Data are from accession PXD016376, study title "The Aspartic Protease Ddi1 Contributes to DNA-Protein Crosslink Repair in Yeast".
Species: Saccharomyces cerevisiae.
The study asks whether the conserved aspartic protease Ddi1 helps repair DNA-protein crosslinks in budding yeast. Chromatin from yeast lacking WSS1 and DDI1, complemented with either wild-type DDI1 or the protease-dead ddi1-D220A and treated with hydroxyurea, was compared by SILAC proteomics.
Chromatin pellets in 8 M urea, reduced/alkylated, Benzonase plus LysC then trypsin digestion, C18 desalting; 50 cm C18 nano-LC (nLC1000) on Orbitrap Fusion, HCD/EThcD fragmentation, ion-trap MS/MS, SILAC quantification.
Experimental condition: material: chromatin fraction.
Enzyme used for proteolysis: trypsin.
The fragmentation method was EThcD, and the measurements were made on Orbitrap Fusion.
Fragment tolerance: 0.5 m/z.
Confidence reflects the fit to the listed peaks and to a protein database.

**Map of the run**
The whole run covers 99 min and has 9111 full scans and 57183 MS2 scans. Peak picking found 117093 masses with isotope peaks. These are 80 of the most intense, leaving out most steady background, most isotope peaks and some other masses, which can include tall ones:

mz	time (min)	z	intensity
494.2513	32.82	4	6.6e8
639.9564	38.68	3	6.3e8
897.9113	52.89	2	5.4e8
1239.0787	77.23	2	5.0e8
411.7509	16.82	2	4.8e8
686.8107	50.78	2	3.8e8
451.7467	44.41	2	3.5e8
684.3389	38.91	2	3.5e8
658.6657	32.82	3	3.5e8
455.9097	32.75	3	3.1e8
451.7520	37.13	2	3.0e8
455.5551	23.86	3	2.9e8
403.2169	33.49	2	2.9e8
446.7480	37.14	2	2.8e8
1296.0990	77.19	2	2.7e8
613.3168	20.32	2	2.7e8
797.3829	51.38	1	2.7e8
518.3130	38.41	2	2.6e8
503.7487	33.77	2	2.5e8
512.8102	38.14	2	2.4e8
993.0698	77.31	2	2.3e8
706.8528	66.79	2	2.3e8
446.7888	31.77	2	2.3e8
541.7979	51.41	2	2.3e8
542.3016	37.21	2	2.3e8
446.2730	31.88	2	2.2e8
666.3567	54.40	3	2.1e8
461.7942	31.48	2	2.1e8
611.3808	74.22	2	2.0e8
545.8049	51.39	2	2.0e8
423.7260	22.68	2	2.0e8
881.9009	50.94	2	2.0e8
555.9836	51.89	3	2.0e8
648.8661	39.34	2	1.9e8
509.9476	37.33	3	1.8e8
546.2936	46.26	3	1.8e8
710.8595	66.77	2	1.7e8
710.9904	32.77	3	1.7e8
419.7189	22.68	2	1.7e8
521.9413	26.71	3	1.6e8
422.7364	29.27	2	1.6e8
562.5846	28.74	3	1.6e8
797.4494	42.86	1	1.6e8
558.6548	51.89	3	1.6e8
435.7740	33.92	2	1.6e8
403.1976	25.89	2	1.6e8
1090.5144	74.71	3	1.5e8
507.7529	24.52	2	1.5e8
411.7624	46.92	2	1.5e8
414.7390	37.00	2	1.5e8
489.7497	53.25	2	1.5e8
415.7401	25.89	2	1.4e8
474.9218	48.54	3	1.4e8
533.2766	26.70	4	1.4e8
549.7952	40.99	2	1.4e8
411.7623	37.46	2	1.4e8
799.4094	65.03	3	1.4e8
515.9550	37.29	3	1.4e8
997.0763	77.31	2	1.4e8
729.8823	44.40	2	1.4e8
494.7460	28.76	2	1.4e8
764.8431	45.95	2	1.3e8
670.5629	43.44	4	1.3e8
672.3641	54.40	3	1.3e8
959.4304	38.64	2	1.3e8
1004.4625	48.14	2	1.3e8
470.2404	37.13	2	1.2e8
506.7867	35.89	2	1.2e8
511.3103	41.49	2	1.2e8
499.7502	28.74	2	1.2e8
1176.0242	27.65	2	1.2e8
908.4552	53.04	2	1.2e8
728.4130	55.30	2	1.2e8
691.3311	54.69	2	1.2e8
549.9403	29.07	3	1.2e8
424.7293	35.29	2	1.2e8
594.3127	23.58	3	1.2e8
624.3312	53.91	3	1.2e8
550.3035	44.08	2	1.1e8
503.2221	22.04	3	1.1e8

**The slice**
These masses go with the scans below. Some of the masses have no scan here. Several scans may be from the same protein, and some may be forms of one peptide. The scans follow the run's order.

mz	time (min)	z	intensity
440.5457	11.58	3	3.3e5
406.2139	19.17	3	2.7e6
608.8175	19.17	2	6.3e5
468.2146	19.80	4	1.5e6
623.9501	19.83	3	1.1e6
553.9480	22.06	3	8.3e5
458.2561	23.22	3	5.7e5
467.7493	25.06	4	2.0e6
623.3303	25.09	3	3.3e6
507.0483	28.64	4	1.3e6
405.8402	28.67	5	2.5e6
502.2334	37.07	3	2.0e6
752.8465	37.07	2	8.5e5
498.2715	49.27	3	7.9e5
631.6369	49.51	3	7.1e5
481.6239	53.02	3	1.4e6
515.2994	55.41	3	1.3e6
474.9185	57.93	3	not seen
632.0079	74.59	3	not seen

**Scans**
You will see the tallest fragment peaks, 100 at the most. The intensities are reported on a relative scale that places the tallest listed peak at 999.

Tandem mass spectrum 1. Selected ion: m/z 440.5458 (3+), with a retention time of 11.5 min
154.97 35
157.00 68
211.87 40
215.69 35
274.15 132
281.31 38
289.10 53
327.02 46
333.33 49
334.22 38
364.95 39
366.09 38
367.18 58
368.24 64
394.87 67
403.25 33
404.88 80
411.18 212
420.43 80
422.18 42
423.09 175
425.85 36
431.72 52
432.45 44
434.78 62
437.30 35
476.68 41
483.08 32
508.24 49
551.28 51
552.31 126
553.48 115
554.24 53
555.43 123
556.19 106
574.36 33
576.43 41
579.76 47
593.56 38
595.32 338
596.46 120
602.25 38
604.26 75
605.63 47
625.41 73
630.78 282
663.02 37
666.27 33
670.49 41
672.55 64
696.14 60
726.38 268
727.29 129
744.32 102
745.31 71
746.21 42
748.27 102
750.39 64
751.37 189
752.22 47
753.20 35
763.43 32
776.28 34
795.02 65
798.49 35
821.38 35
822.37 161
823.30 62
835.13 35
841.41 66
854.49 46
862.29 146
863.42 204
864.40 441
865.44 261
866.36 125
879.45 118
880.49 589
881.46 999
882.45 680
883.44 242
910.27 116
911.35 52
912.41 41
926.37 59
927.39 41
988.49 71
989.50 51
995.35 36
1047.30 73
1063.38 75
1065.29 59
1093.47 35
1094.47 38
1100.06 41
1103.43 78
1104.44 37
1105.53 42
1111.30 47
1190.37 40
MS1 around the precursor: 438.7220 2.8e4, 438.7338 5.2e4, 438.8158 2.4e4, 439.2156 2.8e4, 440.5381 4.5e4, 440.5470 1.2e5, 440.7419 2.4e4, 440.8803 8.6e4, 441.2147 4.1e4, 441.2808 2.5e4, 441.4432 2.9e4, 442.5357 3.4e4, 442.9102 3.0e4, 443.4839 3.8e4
Peak identities:
274.15	c2
411.18	c3
552.31	c9²⁺
595.32	z5
726.38	c6
841.41	c7
910.27	z8
926.37	y8
988.49	c8
Rank 1: QKHDVTDFDSK
Confidence: confident, 99%
From: Uncharacterized protein MRP8 (MRP8, P35719)

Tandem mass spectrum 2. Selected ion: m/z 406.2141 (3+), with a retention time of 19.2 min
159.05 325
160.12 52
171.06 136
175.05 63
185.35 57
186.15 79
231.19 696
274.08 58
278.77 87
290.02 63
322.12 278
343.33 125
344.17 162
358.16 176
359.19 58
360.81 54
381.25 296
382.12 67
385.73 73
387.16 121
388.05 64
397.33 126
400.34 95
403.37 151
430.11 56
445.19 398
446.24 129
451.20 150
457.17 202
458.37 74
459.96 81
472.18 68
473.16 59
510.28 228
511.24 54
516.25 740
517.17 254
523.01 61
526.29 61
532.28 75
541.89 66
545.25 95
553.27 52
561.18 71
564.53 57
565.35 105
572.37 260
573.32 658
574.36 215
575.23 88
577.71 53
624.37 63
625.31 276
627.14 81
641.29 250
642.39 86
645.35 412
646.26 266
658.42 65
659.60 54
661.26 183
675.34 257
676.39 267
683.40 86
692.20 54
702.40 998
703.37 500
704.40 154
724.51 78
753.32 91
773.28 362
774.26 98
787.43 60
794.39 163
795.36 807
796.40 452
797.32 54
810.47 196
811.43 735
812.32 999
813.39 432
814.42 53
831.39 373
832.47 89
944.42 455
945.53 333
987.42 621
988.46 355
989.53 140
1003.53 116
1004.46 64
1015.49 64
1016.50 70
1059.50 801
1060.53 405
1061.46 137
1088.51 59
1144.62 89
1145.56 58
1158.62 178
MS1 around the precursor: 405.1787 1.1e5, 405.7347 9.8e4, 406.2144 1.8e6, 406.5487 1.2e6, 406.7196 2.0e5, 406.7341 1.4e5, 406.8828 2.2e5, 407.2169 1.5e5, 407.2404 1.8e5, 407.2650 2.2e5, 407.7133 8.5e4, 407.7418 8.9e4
Peak identities:
159.05	z1
175.05	y1
231.19	c2
274.08	z2
278.77	b5²⁺
290.02	y2
343.33	b6²⁺
344.17	c3
387.16	z3
445.19	c4
516.25	z4
532.28	y4
572.37	z9²⁺
573.32	c5
645.35	z5
661.26	y5
702.40	c6
773.28	z6
831.39	c7
944.42	c8
987.42	z8
1003.53	y8
1059.50	c9
Rank 1: GRLTQEEIDR
Confidence: confident, 99%
From: Endoplasmic reticulum chaperone BiP (KAR2, P16474)

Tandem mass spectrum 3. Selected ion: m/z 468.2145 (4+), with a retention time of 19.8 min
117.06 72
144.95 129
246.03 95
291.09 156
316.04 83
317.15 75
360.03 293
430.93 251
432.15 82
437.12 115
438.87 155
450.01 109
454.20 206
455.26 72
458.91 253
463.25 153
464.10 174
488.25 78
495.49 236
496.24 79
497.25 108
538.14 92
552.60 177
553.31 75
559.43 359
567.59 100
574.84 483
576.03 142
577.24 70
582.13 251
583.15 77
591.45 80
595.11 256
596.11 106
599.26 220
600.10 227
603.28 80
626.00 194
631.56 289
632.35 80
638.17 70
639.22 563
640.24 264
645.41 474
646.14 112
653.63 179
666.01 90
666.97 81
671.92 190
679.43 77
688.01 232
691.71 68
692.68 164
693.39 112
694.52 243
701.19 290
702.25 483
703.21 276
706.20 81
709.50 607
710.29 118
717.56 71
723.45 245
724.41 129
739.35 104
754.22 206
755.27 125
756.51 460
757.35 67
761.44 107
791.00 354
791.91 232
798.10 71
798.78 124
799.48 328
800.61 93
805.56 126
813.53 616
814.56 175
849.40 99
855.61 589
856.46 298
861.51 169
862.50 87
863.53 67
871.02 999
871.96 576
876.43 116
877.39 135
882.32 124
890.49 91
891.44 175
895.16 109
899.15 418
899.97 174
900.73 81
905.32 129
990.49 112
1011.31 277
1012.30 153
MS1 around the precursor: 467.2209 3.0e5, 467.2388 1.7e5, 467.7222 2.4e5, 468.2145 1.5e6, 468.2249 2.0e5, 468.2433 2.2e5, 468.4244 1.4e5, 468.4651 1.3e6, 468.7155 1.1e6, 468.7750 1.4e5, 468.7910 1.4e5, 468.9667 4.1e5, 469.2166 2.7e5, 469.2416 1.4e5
Peak identities:
117.06	a2
144.95	b2
246.03	z2 or a3
291.09	c3
360.03	z3
437.12	b4
454.20	c4
497.25	z4
559.43	z9²⁺
574.84	c10²⁺
582.13	c5
639.22	c6
645.41	z11²⁺
709.50	z12²⁺
723.45	z6
739.35	y6
754.22	c7
756.51	c13²⁺
791.00	z13²⁺
798.78	y13²⁺
813.53	c14²⁺
855.61	z14²⁺
871.02	c15²⁺
876.43	y7
882.32	c8
899.15	z15²⁺
1011.31	c9
Rank 1: GSEYQGDQEHIIHNDK
Confidence: confident, 99%
From: U3 small nucleolar RNA-associated protein 15 (UTP15, Q04305)

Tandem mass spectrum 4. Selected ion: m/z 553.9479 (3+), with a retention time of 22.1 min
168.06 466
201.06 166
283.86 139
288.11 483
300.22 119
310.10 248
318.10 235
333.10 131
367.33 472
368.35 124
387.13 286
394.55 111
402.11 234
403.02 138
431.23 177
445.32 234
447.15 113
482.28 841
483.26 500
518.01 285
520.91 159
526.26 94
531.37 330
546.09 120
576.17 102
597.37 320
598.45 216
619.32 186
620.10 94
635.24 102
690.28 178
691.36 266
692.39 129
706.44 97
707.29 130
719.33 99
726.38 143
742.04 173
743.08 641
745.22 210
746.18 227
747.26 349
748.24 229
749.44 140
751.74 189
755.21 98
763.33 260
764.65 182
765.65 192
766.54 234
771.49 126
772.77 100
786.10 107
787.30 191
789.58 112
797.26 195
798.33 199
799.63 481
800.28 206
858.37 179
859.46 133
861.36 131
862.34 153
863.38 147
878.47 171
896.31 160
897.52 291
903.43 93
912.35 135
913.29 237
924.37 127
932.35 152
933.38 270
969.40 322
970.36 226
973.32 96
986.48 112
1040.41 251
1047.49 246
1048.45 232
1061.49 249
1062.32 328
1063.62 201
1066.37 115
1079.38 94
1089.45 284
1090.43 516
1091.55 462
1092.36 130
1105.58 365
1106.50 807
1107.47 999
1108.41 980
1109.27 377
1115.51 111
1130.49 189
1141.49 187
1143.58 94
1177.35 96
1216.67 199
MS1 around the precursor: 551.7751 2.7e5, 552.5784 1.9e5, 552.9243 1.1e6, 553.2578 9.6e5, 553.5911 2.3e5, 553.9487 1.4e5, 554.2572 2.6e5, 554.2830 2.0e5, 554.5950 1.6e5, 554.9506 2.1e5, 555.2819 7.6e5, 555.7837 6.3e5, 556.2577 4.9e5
Peak identities:
288.11	c2
333.10	y3
402.11	c3
445.32	z4
531.37	c4
546.09	z5
691.36	y6
745.22	c6
858.37	c7
932.35	y8
969.40	b8
986.48	c8
1115.51	c9
1130.49	z10
1216.67	c10
Rank 1: NRNETIIQETQGEK
Confidence: fairly confident, 95%
From: Target of rapamycin complex 1 subunit KOG1 (KOG1, P38873)

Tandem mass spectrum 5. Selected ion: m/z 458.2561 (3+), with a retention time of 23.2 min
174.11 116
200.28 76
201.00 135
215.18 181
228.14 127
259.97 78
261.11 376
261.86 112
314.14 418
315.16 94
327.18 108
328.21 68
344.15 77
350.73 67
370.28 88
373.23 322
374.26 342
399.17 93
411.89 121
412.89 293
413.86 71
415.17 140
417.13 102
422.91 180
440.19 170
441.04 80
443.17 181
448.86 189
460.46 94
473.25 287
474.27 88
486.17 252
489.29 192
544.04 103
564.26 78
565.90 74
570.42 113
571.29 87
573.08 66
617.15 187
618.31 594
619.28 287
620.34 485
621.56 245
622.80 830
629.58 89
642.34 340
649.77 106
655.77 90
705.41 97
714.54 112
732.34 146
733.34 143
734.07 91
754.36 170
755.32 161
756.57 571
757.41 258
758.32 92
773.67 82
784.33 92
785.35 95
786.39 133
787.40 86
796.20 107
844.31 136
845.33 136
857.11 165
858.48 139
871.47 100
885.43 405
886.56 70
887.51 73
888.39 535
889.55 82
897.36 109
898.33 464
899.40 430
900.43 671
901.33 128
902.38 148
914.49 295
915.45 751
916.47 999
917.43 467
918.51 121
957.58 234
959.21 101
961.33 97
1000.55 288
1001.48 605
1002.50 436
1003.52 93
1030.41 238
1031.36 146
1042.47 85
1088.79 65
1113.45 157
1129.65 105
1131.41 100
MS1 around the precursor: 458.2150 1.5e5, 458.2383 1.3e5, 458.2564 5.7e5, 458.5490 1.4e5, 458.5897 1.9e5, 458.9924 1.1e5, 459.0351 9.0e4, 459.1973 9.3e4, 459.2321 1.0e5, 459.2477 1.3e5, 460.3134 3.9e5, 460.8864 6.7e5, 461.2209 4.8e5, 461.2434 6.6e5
Peak identities:
174.11	c1
261.11	c2
373.23	z3
374.26	c3
489.29	c4
618.31	c5
622.80	c10²⁺
642.34	z5
732.34	c6
885.43	z7
888.39	c7
1000.55	z8
1001.48	c8
1113.45	z9 or b9
1129.65	y9
Rank 1: RSLDENRLEIK
Confidence: confident, 99%
From: Structural maintenance of chromosomes protein 1 (SMC1, P32908)

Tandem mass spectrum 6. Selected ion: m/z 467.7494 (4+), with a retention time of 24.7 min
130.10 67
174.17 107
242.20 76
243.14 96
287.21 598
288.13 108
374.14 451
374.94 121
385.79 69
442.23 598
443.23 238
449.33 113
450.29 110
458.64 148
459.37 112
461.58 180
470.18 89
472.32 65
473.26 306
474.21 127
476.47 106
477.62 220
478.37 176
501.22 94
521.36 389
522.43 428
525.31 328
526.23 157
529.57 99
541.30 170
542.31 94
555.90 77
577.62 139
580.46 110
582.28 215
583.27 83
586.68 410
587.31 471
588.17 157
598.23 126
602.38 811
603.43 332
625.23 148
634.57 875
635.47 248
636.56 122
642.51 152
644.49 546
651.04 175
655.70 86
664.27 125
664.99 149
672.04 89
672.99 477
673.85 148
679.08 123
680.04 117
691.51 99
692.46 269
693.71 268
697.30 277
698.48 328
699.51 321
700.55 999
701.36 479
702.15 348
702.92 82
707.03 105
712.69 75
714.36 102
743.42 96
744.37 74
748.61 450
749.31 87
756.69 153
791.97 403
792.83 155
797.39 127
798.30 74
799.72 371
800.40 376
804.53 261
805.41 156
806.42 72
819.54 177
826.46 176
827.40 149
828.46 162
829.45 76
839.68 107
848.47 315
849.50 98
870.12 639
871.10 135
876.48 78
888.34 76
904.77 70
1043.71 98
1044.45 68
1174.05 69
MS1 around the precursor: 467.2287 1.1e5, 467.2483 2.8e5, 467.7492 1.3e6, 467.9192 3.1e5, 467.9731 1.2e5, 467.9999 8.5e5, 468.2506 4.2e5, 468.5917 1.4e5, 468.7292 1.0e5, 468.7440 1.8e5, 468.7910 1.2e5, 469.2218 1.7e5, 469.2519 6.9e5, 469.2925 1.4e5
Peak identities:
130.10	y1-NH3
174.17	c1
242.20	a2
287.21	c2
374.14	c3
442.23	y4
473.26	c4
521.36	z10²⁺
522.43	c9²⁺
525.31	z5
541.30	y5
582.28	z6
587.31	c10²⁺
602.38	c5
634.57	z12²⁺
642.51	y12²⁺
644.49	c11²⁺
664.27	b12²⁺
672.99	c12²⁺
697.30	z7
707.03	y13²⁺
714.36	b6
748.61	z14²⁺
791.97	z15²⁺
819.54	c15²⁺
826.46	z8
828.46	c7
848.47	z16²⁺
870.12	c16²⁺
1043.71	c9
Rank 1: RISVEEPSKEDGVPPTK
Confidence: confident, 99%
From: rRNA 2'-O-methyltransferase fibrillarin (NOP1, P15646)

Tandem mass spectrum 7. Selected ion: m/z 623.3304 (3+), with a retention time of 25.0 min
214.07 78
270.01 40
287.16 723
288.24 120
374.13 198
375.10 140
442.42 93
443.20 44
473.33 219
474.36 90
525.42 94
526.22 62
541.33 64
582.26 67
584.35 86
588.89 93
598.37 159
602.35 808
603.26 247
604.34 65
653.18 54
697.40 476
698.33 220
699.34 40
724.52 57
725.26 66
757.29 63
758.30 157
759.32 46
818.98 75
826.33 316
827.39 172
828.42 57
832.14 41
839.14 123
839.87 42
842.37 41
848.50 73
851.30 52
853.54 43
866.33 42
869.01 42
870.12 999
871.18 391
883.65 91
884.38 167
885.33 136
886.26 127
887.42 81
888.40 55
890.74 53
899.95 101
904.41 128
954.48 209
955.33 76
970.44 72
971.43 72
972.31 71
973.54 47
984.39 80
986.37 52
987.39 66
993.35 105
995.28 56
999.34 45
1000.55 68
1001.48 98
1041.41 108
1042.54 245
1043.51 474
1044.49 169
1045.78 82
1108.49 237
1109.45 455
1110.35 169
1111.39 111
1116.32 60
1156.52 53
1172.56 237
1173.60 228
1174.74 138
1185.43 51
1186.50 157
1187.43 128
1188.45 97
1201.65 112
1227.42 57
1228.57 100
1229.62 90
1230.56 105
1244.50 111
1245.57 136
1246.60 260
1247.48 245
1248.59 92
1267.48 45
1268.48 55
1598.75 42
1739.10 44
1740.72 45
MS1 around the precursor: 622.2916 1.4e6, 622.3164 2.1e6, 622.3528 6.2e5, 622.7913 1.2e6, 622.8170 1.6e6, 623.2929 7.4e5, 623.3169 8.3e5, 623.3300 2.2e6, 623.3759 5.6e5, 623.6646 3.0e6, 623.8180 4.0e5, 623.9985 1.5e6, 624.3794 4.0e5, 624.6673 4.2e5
Same neutral mass as scan 6, in a different charge state and at about the same time. The peaks in common include scan 6's c5, c9, c16²⁺, y5, z5, z6, z7 and z8.
Peak identities:
287.16	c2
374.13	c3
473.33	c4
525.42	z5
541.33	y5
582.26	z6
598.37	y6
602.35	c5
697.40	z7
826.33	z8
842.37	y8
870.12	c16²⁺
954.48	z9
970.44	y9
1041.41	z10
1043.51	c9
1172.56	c10
1598.75	y15
Rank 1: RISVEEPSKEDGVPPTK
Confidence: confident, 99%
From: rRNA 2'-O-methyltransferase fibrillarin (NOP1, P15646)

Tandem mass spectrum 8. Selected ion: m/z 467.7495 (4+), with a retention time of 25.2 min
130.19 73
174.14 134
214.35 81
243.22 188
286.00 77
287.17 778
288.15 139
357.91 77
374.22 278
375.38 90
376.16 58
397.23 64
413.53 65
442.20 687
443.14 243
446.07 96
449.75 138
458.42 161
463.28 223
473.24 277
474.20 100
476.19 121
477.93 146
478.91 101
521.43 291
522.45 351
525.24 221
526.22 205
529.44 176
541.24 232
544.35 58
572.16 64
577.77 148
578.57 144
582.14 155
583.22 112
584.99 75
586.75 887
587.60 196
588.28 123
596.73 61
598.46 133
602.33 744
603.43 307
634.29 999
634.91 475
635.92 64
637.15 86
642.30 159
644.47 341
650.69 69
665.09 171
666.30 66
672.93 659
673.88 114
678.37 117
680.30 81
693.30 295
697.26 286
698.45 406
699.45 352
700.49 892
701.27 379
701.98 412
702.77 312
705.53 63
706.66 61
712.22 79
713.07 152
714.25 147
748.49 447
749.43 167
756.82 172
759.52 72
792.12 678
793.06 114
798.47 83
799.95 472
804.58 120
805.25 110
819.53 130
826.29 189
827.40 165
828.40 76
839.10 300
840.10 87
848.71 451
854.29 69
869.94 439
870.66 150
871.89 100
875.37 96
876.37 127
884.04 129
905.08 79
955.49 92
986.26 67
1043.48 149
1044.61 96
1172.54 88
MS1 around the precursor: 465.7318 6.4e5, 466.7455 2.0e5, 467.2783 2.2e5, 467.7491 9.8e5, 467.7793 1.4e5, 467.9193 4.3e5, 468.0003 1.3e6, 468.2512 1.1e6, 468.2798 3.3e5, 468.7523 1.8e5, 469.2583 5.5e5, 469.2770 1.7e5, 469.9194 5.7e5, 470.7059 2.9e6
Same precursor as scan 6 and at about the same time. Shared peaks include scan 6's z6, z7, z8, z10²⁺, z12²⁺, z14²⁺, z15²⁺ and z16²⁺.
Peak identities:
174.14	c1
287.17	c2
374.22	c3
442.20	y4
449.75	b8²⁺
458.42	c8²⁺
473.24	c4
477.93	z9²⁺
521.43	z10²⁺
522.45	c9²⁺
525.24	z5
529.44	y10²⁺
541.24	y5
577.77	y11²⁺
582.14	z6
586.75	c10²⁺
598.46	y6
602.33	c5
634.29	z12²⁺
642.30	y12²⁺
644.47	c11²⁺
672.93	c12²⁺
697.26	z7
748.49	z14²⁺
792.12	z15²⁺
799.95	y15²⁺
819.53	c15²⁺
826.29	z8
848.71	z16²⁺
869.94	c16²⁺
1043.48	c9
1172.54	c10
Rank 1: RISVEEPSKEDGVPPTK
Confidence: confident, 99%
From: rRNA 2'-O-methyltransferase fibrillarin (NOP1, P15646)

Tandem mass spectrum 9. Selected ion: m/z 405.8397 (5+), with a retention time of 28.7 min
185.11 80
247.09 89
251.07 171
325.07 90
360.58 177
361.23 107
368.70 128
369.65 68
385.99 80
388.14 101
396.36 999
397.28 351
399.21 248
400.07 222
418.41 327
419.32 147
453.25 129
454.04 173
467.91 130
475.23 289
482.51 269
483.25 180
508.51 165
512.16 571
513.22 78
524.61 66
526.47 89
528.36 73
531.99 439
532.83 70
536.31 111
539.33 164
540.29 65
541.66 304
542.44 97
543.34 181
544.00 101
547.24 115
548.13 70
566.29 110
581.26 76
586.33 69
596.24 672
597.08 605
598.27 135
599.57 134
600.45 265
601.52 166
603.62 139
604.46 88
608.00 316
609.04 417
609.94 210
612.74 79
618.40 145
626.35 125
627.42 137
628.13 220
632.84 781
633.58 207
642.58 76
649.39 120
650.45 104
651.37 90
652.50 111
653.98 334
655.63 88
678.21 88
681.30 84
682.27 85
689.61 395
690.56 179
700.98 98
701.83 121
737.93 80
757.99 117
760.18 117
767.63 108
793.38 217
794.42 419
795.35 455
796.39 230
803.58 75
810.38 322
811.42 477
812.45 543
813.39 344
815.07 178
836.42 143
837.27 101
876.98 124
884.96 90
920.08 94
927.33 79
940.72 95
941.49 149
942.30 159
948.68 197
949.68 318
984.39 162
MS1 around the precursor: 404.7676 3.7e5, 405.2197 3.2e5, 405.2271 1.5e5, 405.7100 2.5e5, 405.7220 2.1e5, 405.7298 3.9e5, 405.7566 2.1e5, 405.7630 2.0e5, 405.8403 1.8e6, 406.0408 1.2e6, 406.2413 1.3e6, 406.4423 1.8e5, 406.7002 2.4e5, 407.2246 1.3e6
Peak identities:
399.21	c3
531.99	c9²⁺
539.33	z9²⁺
547.24	y9²⁺
596.24	c10²⁺ or z10²⁺
626.35	c5
649.39	z5
652.50	y11²⁺
653.98	c11²⁺
689.61	c12²⁺
700.98	z12²⁺
767.63	c13²⁺
836.42	c7
949.68	c8
Rank 1: KRPNIIPIIEDARHPQK
Confidence: confident, 99%
From: rRNA 2'-O-methyltransferase fibrillarin (NOP1, P15646)

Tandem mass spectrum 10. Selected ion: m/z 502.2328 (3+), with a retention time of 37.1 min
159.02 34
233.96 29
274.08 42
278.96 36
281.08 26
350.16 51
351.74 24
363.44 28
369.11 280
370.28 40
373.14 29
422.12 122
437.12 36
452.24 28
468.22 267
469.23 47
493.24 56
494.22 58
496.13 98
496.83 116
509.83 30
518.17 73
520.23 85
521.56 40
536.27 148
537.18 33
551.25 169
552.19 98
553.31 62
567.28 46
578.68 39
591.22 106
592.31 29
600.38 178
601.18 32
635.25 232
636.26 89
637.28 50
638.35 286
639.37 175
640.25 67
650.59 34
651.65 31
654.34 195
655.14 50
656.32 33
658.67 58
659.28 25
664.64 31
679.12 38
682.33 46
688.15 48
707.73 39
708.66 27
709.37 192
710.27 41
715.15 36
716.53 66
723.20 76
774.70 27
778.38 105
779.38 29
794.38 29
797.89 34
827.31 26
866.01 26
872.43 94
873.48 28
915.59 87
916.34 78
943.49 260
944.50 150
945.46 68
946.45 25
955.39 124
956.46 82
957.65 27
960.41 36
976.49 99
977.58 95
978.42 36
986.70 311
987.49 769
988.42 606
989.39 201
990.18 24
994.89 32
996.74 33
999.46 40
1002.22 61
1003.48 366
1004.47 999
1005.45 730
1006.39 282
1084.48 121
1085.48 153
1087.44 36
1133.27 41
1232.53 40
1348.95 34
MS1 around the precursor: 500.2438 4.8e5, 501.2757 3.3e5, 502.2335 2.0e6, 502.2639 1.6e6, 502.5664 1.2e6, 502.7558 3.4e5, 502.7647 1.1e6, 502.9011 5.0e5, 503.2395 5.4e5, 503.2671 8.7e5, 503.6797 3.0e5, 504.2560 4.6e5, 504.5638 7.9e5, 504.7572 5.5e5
Peak identities:
274.08	z2
373.14	z3
422.12	c4
520.23	z4
536.27	y4
551.25	c5
591.22	z5
600.38	z10²⁺
778.38	c7
955.39	z8
1084.48	z9
1232.53	c11
Rank 1: GMTDEQVHAFVDR
Confidence: confident, 99%
From: Probable ATP-dependent kinase TDA10 (TDA10, P42938)

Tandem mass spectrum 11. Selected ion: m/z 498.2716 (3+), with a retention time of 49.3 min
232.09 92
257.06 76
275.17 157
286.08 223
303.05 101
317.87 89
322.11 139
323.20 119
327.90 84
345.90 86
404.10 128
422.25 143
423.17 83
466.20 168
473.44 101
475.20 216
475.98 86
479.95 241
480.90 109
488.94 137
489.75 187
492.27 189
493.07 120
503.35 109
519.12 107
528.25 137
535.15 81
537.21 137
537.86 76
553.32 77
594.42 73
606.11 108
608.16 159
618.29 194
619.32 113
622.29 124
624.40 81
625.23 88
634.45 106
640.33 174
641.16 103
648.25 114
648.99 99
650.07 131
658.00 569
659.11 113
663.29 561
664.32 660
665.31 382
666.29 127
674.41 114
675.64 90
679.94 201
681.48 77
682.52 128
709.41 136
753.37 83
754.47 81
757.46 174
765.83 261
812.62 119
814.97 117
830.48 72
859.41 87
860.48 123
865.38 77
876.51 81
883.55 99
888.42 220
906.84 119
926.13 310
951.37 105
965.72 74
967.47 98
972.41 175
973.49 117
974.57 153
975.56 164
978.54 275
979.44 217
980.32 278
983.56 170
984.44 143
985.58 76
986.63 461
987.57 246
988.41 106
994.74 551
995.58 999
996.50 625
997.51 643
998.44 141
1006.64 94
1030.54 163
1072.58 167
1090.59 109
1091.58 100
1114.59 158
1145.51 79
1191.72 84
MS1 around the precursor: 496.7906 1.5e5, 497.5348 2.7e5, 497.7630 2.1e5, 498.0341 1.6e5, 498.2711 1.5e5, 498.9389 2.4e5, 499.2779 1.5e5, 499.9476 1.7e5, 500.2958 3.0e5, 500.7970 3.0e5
Peak identities:
232.09	y2
275.17	c2
303.05	z3
317.87	y6²⁺
404.10	z4
422.25	c3
519.12	z5
535.15	y5
537.21	c4
618.29	z6
634.45	y6
674.41	z12²⁺
682.52	y12²⁺
860.48	y8
876.51	c7
975.56	c8
1072.58	z10
1090.59	c9
1191.72	c10
Rank 1: EKFDIIIVDTSGR
Confidence: confident, 98%
From: Signal recognition particle subunit SRP54 (SRP54, P20424)

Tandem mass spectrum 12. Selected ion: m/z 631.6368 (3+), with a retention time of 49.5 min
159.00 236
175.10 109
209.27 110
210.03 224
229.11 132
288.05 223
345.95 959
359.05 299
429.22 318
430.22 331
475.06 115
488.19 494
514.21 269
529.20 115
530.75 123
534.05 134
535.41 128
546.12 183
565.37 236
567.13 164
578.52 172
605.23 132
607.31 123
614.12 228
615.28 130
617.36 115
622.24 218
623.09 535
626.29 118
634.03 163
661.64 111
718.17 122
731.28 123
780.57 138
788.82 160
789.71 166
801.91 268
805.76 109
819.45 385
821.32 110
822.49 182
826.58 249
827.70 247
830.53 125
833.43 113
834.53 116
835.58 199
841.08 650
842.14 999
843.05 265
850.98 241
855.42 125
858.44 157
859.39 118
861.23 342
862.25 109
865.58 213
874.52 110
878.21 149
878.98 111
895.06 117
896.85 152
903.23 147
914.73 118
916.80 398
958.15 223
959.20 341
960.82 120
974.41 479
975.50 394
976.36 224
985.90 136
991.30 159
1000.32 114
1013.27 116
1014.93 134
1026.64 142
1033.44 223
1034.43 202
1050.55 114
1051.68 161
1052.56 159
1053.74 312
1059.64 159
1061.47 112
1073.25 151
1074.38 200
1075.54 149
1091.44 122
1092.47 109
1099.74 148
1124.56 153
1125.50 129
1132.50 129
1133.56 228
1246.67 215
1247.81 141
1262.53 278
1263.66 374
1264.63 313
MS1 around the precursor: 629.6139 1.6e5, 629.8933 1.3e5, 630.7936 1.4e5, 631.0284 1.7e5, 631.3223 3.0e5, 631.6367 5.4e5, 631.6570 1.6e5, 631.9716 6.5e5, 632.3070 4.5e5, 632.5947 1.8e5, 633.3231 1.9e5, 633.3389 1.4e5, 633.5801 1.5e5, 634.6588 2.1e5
Peak identities:
159.00	z1
175.10	y1
288.05	z2
359.05	z3
430.22	c3
488.19	z4
617.36	z5
819.45	c7
861.23	z7
865.58	z15²⁺
974.41	z8
1033.44	c9
1091.44	y9
1132.50	z10
Rank 1: FQHQGFGTLLMEEAER
Confidence: fairly confident, 95%
From: Elongator complex protein 3 (ELP3, Q02908)

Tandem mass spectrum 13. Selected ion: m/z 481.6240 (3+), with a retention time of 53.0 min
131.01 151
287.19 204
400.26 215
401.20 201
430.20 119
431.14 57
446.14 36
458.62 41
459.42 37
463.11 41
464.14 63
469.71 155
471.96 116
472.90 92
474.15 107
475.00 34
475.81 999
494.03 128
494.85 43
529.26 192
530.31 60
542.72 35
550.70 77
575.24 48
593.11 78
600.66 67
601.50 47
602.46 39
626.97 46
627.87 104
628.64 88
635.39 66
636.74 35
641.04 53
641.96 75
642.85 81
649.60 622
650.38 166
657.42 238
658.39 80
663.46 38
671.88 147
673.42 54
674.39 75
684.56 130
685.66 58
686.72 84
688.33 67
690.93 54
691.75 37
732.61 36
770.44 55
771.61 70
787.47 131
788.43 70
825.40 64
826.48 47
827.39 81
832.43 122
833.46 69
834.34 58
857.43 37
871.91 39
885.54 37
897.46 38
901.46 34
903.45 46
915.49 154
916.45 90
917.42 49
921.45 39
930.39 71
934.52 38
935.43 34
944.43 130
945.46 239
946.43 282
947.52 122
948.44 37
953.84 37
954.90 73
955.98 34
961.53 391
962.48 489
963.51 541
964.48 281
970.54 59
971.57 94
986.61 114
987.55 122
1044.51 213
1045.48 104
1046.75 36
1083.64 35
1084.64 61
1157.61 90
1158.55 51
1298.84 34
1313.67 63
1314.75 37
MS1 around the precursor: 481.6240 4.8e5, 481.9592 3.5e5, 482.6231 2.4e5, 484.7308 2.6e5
Peak identities:
131.01	z1
287.19	z2
400.26	z3
474.15	c4
475.81	precursor-H2O³⁺
494.03	y8²⁺
529.26	z4
649.60	z11²⁺
673.42	y5
674.39	c6
787.47	c7
885.54	y7
915.49	c8
970.54	z8
986.61	y8
1044.51	c9
1083.64	z9
1157.61	c10
Rank 1: ELTLTVLQELRK
Confidence: confident, 99%
From: U3 small nucleolar RNA-associated protein 15 (UTP15, Q04305)

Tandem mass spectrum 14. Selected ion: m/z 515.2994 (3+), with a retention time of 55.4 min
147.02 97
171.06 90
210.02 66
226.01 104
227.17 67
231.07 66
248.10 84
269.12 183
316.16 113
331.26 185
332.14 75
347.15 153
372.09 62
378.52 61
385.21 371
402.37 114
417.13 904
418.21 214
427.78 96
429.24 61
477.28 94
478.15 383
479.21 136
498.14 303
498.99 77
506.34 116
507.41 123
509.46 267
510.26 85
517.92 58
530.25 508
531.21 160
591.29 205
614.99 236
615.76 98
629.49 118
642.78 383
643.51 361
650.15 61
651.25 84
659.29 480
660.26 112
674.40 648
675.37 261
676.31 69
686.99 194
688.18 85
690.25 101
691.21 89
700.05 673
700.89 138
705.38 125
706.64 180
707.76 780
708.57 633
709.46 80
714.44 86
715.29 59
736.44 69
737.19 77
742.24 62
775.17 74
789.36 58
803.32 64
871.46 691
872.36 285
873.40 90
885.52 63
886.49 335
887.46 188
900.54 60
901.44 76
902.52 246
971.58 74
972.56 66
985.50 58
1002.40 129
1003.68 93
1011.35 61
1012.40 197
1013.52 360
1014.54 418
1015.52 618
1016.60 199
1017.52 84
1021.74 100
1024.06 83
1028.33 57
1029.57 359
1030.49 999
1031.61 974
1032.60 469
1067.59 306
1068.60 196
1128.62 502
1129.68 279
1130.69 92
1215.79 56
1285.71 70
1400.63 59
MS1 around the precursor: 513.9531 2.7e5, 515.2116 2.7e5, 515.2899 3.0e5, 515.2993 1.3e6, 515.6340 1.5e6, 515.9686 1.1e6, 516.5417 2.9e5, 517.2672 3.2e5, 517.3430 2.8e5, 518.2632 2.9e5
Peak identities:
147.02	c1 or y1
226.01	b2-H2O
231.07	y2-NH3
248.10	y2
331.26	z3
347.15	y3
417.13	c3
427.78	b7²⁺
477.28	b8²⁺ or y4-NH3
478.15	z4
509.46	precursor-H2O³⁺
530.25	c4
591.29	y5
642.78	z11²⁺
659.29	c5
674.40	z6
700.05	z12²⁺
707.76	c12²⁺ or y12²⁺
789.36	y7
871.46	c7
886.49	z8
902.52	y8
1015.52	z9
1067.59	c9
1128.62	z10
Rank 1: ENRLEIVVPFVTK
Confidence: confident, 99%
From: General negative regulator of transcription subunit 1 (CDC39, P25655)

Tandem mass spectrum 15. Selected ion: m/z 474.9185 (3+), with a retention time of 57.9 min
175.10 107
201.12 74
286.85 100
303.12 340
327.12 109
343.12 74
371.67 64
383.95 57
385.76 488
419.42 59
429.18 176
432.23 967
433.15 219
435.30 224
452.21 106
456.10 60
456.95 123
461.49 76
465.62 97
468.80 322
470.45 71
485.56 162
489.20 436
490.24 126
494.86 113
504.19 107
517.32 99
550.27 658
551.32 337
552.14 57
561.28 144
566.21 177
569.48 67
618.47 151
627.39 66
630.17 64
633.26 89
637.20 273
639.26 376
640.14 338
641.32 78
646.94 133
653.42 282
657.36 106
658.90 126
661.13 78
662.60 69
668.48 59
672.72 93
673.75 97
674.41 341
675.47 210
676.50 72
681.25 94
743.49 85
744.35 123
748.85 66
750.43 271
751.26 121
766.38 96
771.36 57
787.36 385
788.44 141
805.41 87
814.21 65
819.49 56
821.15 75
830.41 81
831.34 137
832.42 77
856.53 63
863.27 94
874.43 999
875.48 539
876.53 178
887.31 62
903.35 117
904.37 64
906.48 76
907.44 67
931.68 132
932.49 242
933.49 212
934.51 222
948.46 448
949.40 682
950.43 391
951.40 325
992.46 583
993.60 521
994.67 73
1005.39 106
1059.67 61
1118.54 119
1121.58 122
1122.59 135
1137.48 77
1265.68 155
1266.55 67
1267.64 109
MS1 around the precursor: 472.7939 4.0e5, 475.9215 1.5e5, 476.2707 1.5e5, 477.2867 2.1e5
Peak identities:
175.10	y1
303.12	c2
327.12	y5²⁺
385.76	b6²⁺
429.18	b7²⁺
432.23	c3
435.30	y3
468.80	precursor-H2O³⁺
494.86	b8²⁺
550.27	z4
561.28	c4
566.21	y4
637.20	z5
639.26	z10²⁺ or b5-H2O
653.42	y5
674.41	c5
750.43	z6
766.38	y6
787.36	c6
874.43	c7
992.46	z8
1005.39	c8
1118.54	c9
1121.58	z9
1137.48	y9
1265.68	c10
Rank 1: EREEILSMIFR
Confidence: confident, 99%
From: Epsin-3 (ENT3, P47160)

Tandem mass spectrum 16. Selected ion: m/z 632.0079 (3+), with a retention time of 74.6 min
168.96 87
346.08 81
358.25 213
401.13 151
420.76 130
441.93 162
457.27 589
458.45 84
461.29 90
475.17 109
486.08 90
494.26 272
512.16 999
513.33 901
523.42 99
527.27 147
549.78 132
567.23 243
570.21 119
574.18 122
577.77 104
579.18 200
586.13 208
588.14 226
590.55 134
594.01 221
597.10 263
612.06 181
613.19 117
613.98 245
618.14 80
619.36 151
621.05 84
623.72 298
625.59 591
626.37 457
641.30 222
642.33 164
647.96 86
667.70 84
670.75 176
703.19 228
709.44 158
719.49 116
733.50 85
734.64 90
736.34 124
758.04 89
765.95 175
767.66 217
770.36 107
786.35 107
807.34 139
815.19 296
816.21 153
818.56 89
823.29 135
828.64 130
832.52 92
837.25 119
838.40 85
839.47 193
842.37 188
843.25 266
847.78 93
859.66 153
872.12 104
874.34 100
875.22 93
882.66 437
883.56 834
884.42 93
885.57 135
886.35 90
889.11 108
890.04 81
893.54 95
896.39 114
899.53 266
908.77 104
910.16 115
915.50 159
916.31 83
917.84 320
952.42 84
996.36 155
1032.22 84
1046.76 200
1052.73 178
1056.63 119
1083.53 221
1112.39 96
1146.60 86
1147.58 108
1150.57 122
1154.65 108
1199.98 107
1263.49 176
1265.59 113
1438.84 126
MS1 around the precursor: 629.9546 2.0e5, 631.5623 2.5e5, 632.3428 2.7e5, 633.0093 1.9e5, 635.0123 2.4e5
Peak identities:
358.25	z3
457.27	z4
494.26	c4
641.30	c5
709.44	y12²⁺
758.04	z13²⁺
765.95	y13²⁺
842.37	b7
882.66	c15²⁺
889.11	z15²⁺
899.53	z8
915.50	y8
996.36	c8
1083.53	c9
1438.84	c12
Rank 1: TFDLFAFHSLIEVLNK
Confidence: confident, 99%
From: General negative regulator of transcription subunit 1 (CDC39, P25655)

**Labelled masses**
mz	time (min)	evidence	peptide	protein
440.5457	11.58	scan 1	QKHDVTDFDSK	MRP8
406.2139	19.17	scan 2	GRLTQEEIDR	KAR2
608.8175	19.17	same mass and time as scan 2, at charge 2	GRLTQEEIDR	KAR2
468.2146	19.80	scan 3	GSEYQGDQEHIIHNDK	UTP15
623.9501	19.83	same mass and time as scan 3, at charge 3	GSEYQGDQEHIIHNDK	UTP15
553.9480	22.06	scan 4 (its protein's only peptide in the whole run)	NRNETIIQETQGEK	KOG1 (rests on one peptide)
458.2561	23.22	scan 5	RSLDENRLEIK	SMC1
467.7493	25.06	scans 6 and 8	RISVEEPSKEDGVPPTK	NOP1
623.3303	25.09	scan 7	RISVEEPSKEDGVPPTK	NOP1
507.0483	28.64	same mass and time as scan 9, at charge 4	KRPNIIPIIEDARHPQK	NOP1
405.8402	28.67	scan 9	KRPNIIPIIEDARHPQK	NOP1
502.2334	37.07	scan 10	GMTDEQVHAFVDR	TDA10
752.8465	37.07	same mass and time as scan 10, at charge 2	GMTDEQVHAFVDR	TDA10
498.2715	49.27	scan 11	EKFDIIIVDTSGR	SRP54
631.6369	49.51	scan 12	FQHQGFGTLLMEEAER	ELP3
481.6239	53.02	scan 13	ELTLTVLQELRK	UTP15
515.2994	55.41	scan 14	ENRLEIVVPFVTK	CDC39
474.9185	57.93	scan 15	EREEILSMIFR	ENT3
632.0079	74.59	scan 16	TFDLFAFHSLIEVLNK	CDC39

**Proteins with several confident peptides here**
- Scans 3 and 13: 2 peptides of U3 small nucleolar RNA-associated protein 15 (UTP15, Q04305). These scans cover residues 363-378 and 412-423 of its 513 residues.
- Scans 6, 7, 8 and 9: 2 peptides of rRNA 2'-O-methyltransferase fibrillarin (NOP1, P15646). These scans cover residues 122-138 and 213-229 of its 327 residues.
- Scans 14 and 16: 2 peptides of General negative regulator of transcription subunit 1 (CDC39, P25655). These scans cover residues 533-548 and 915-927 of its 2108 residues.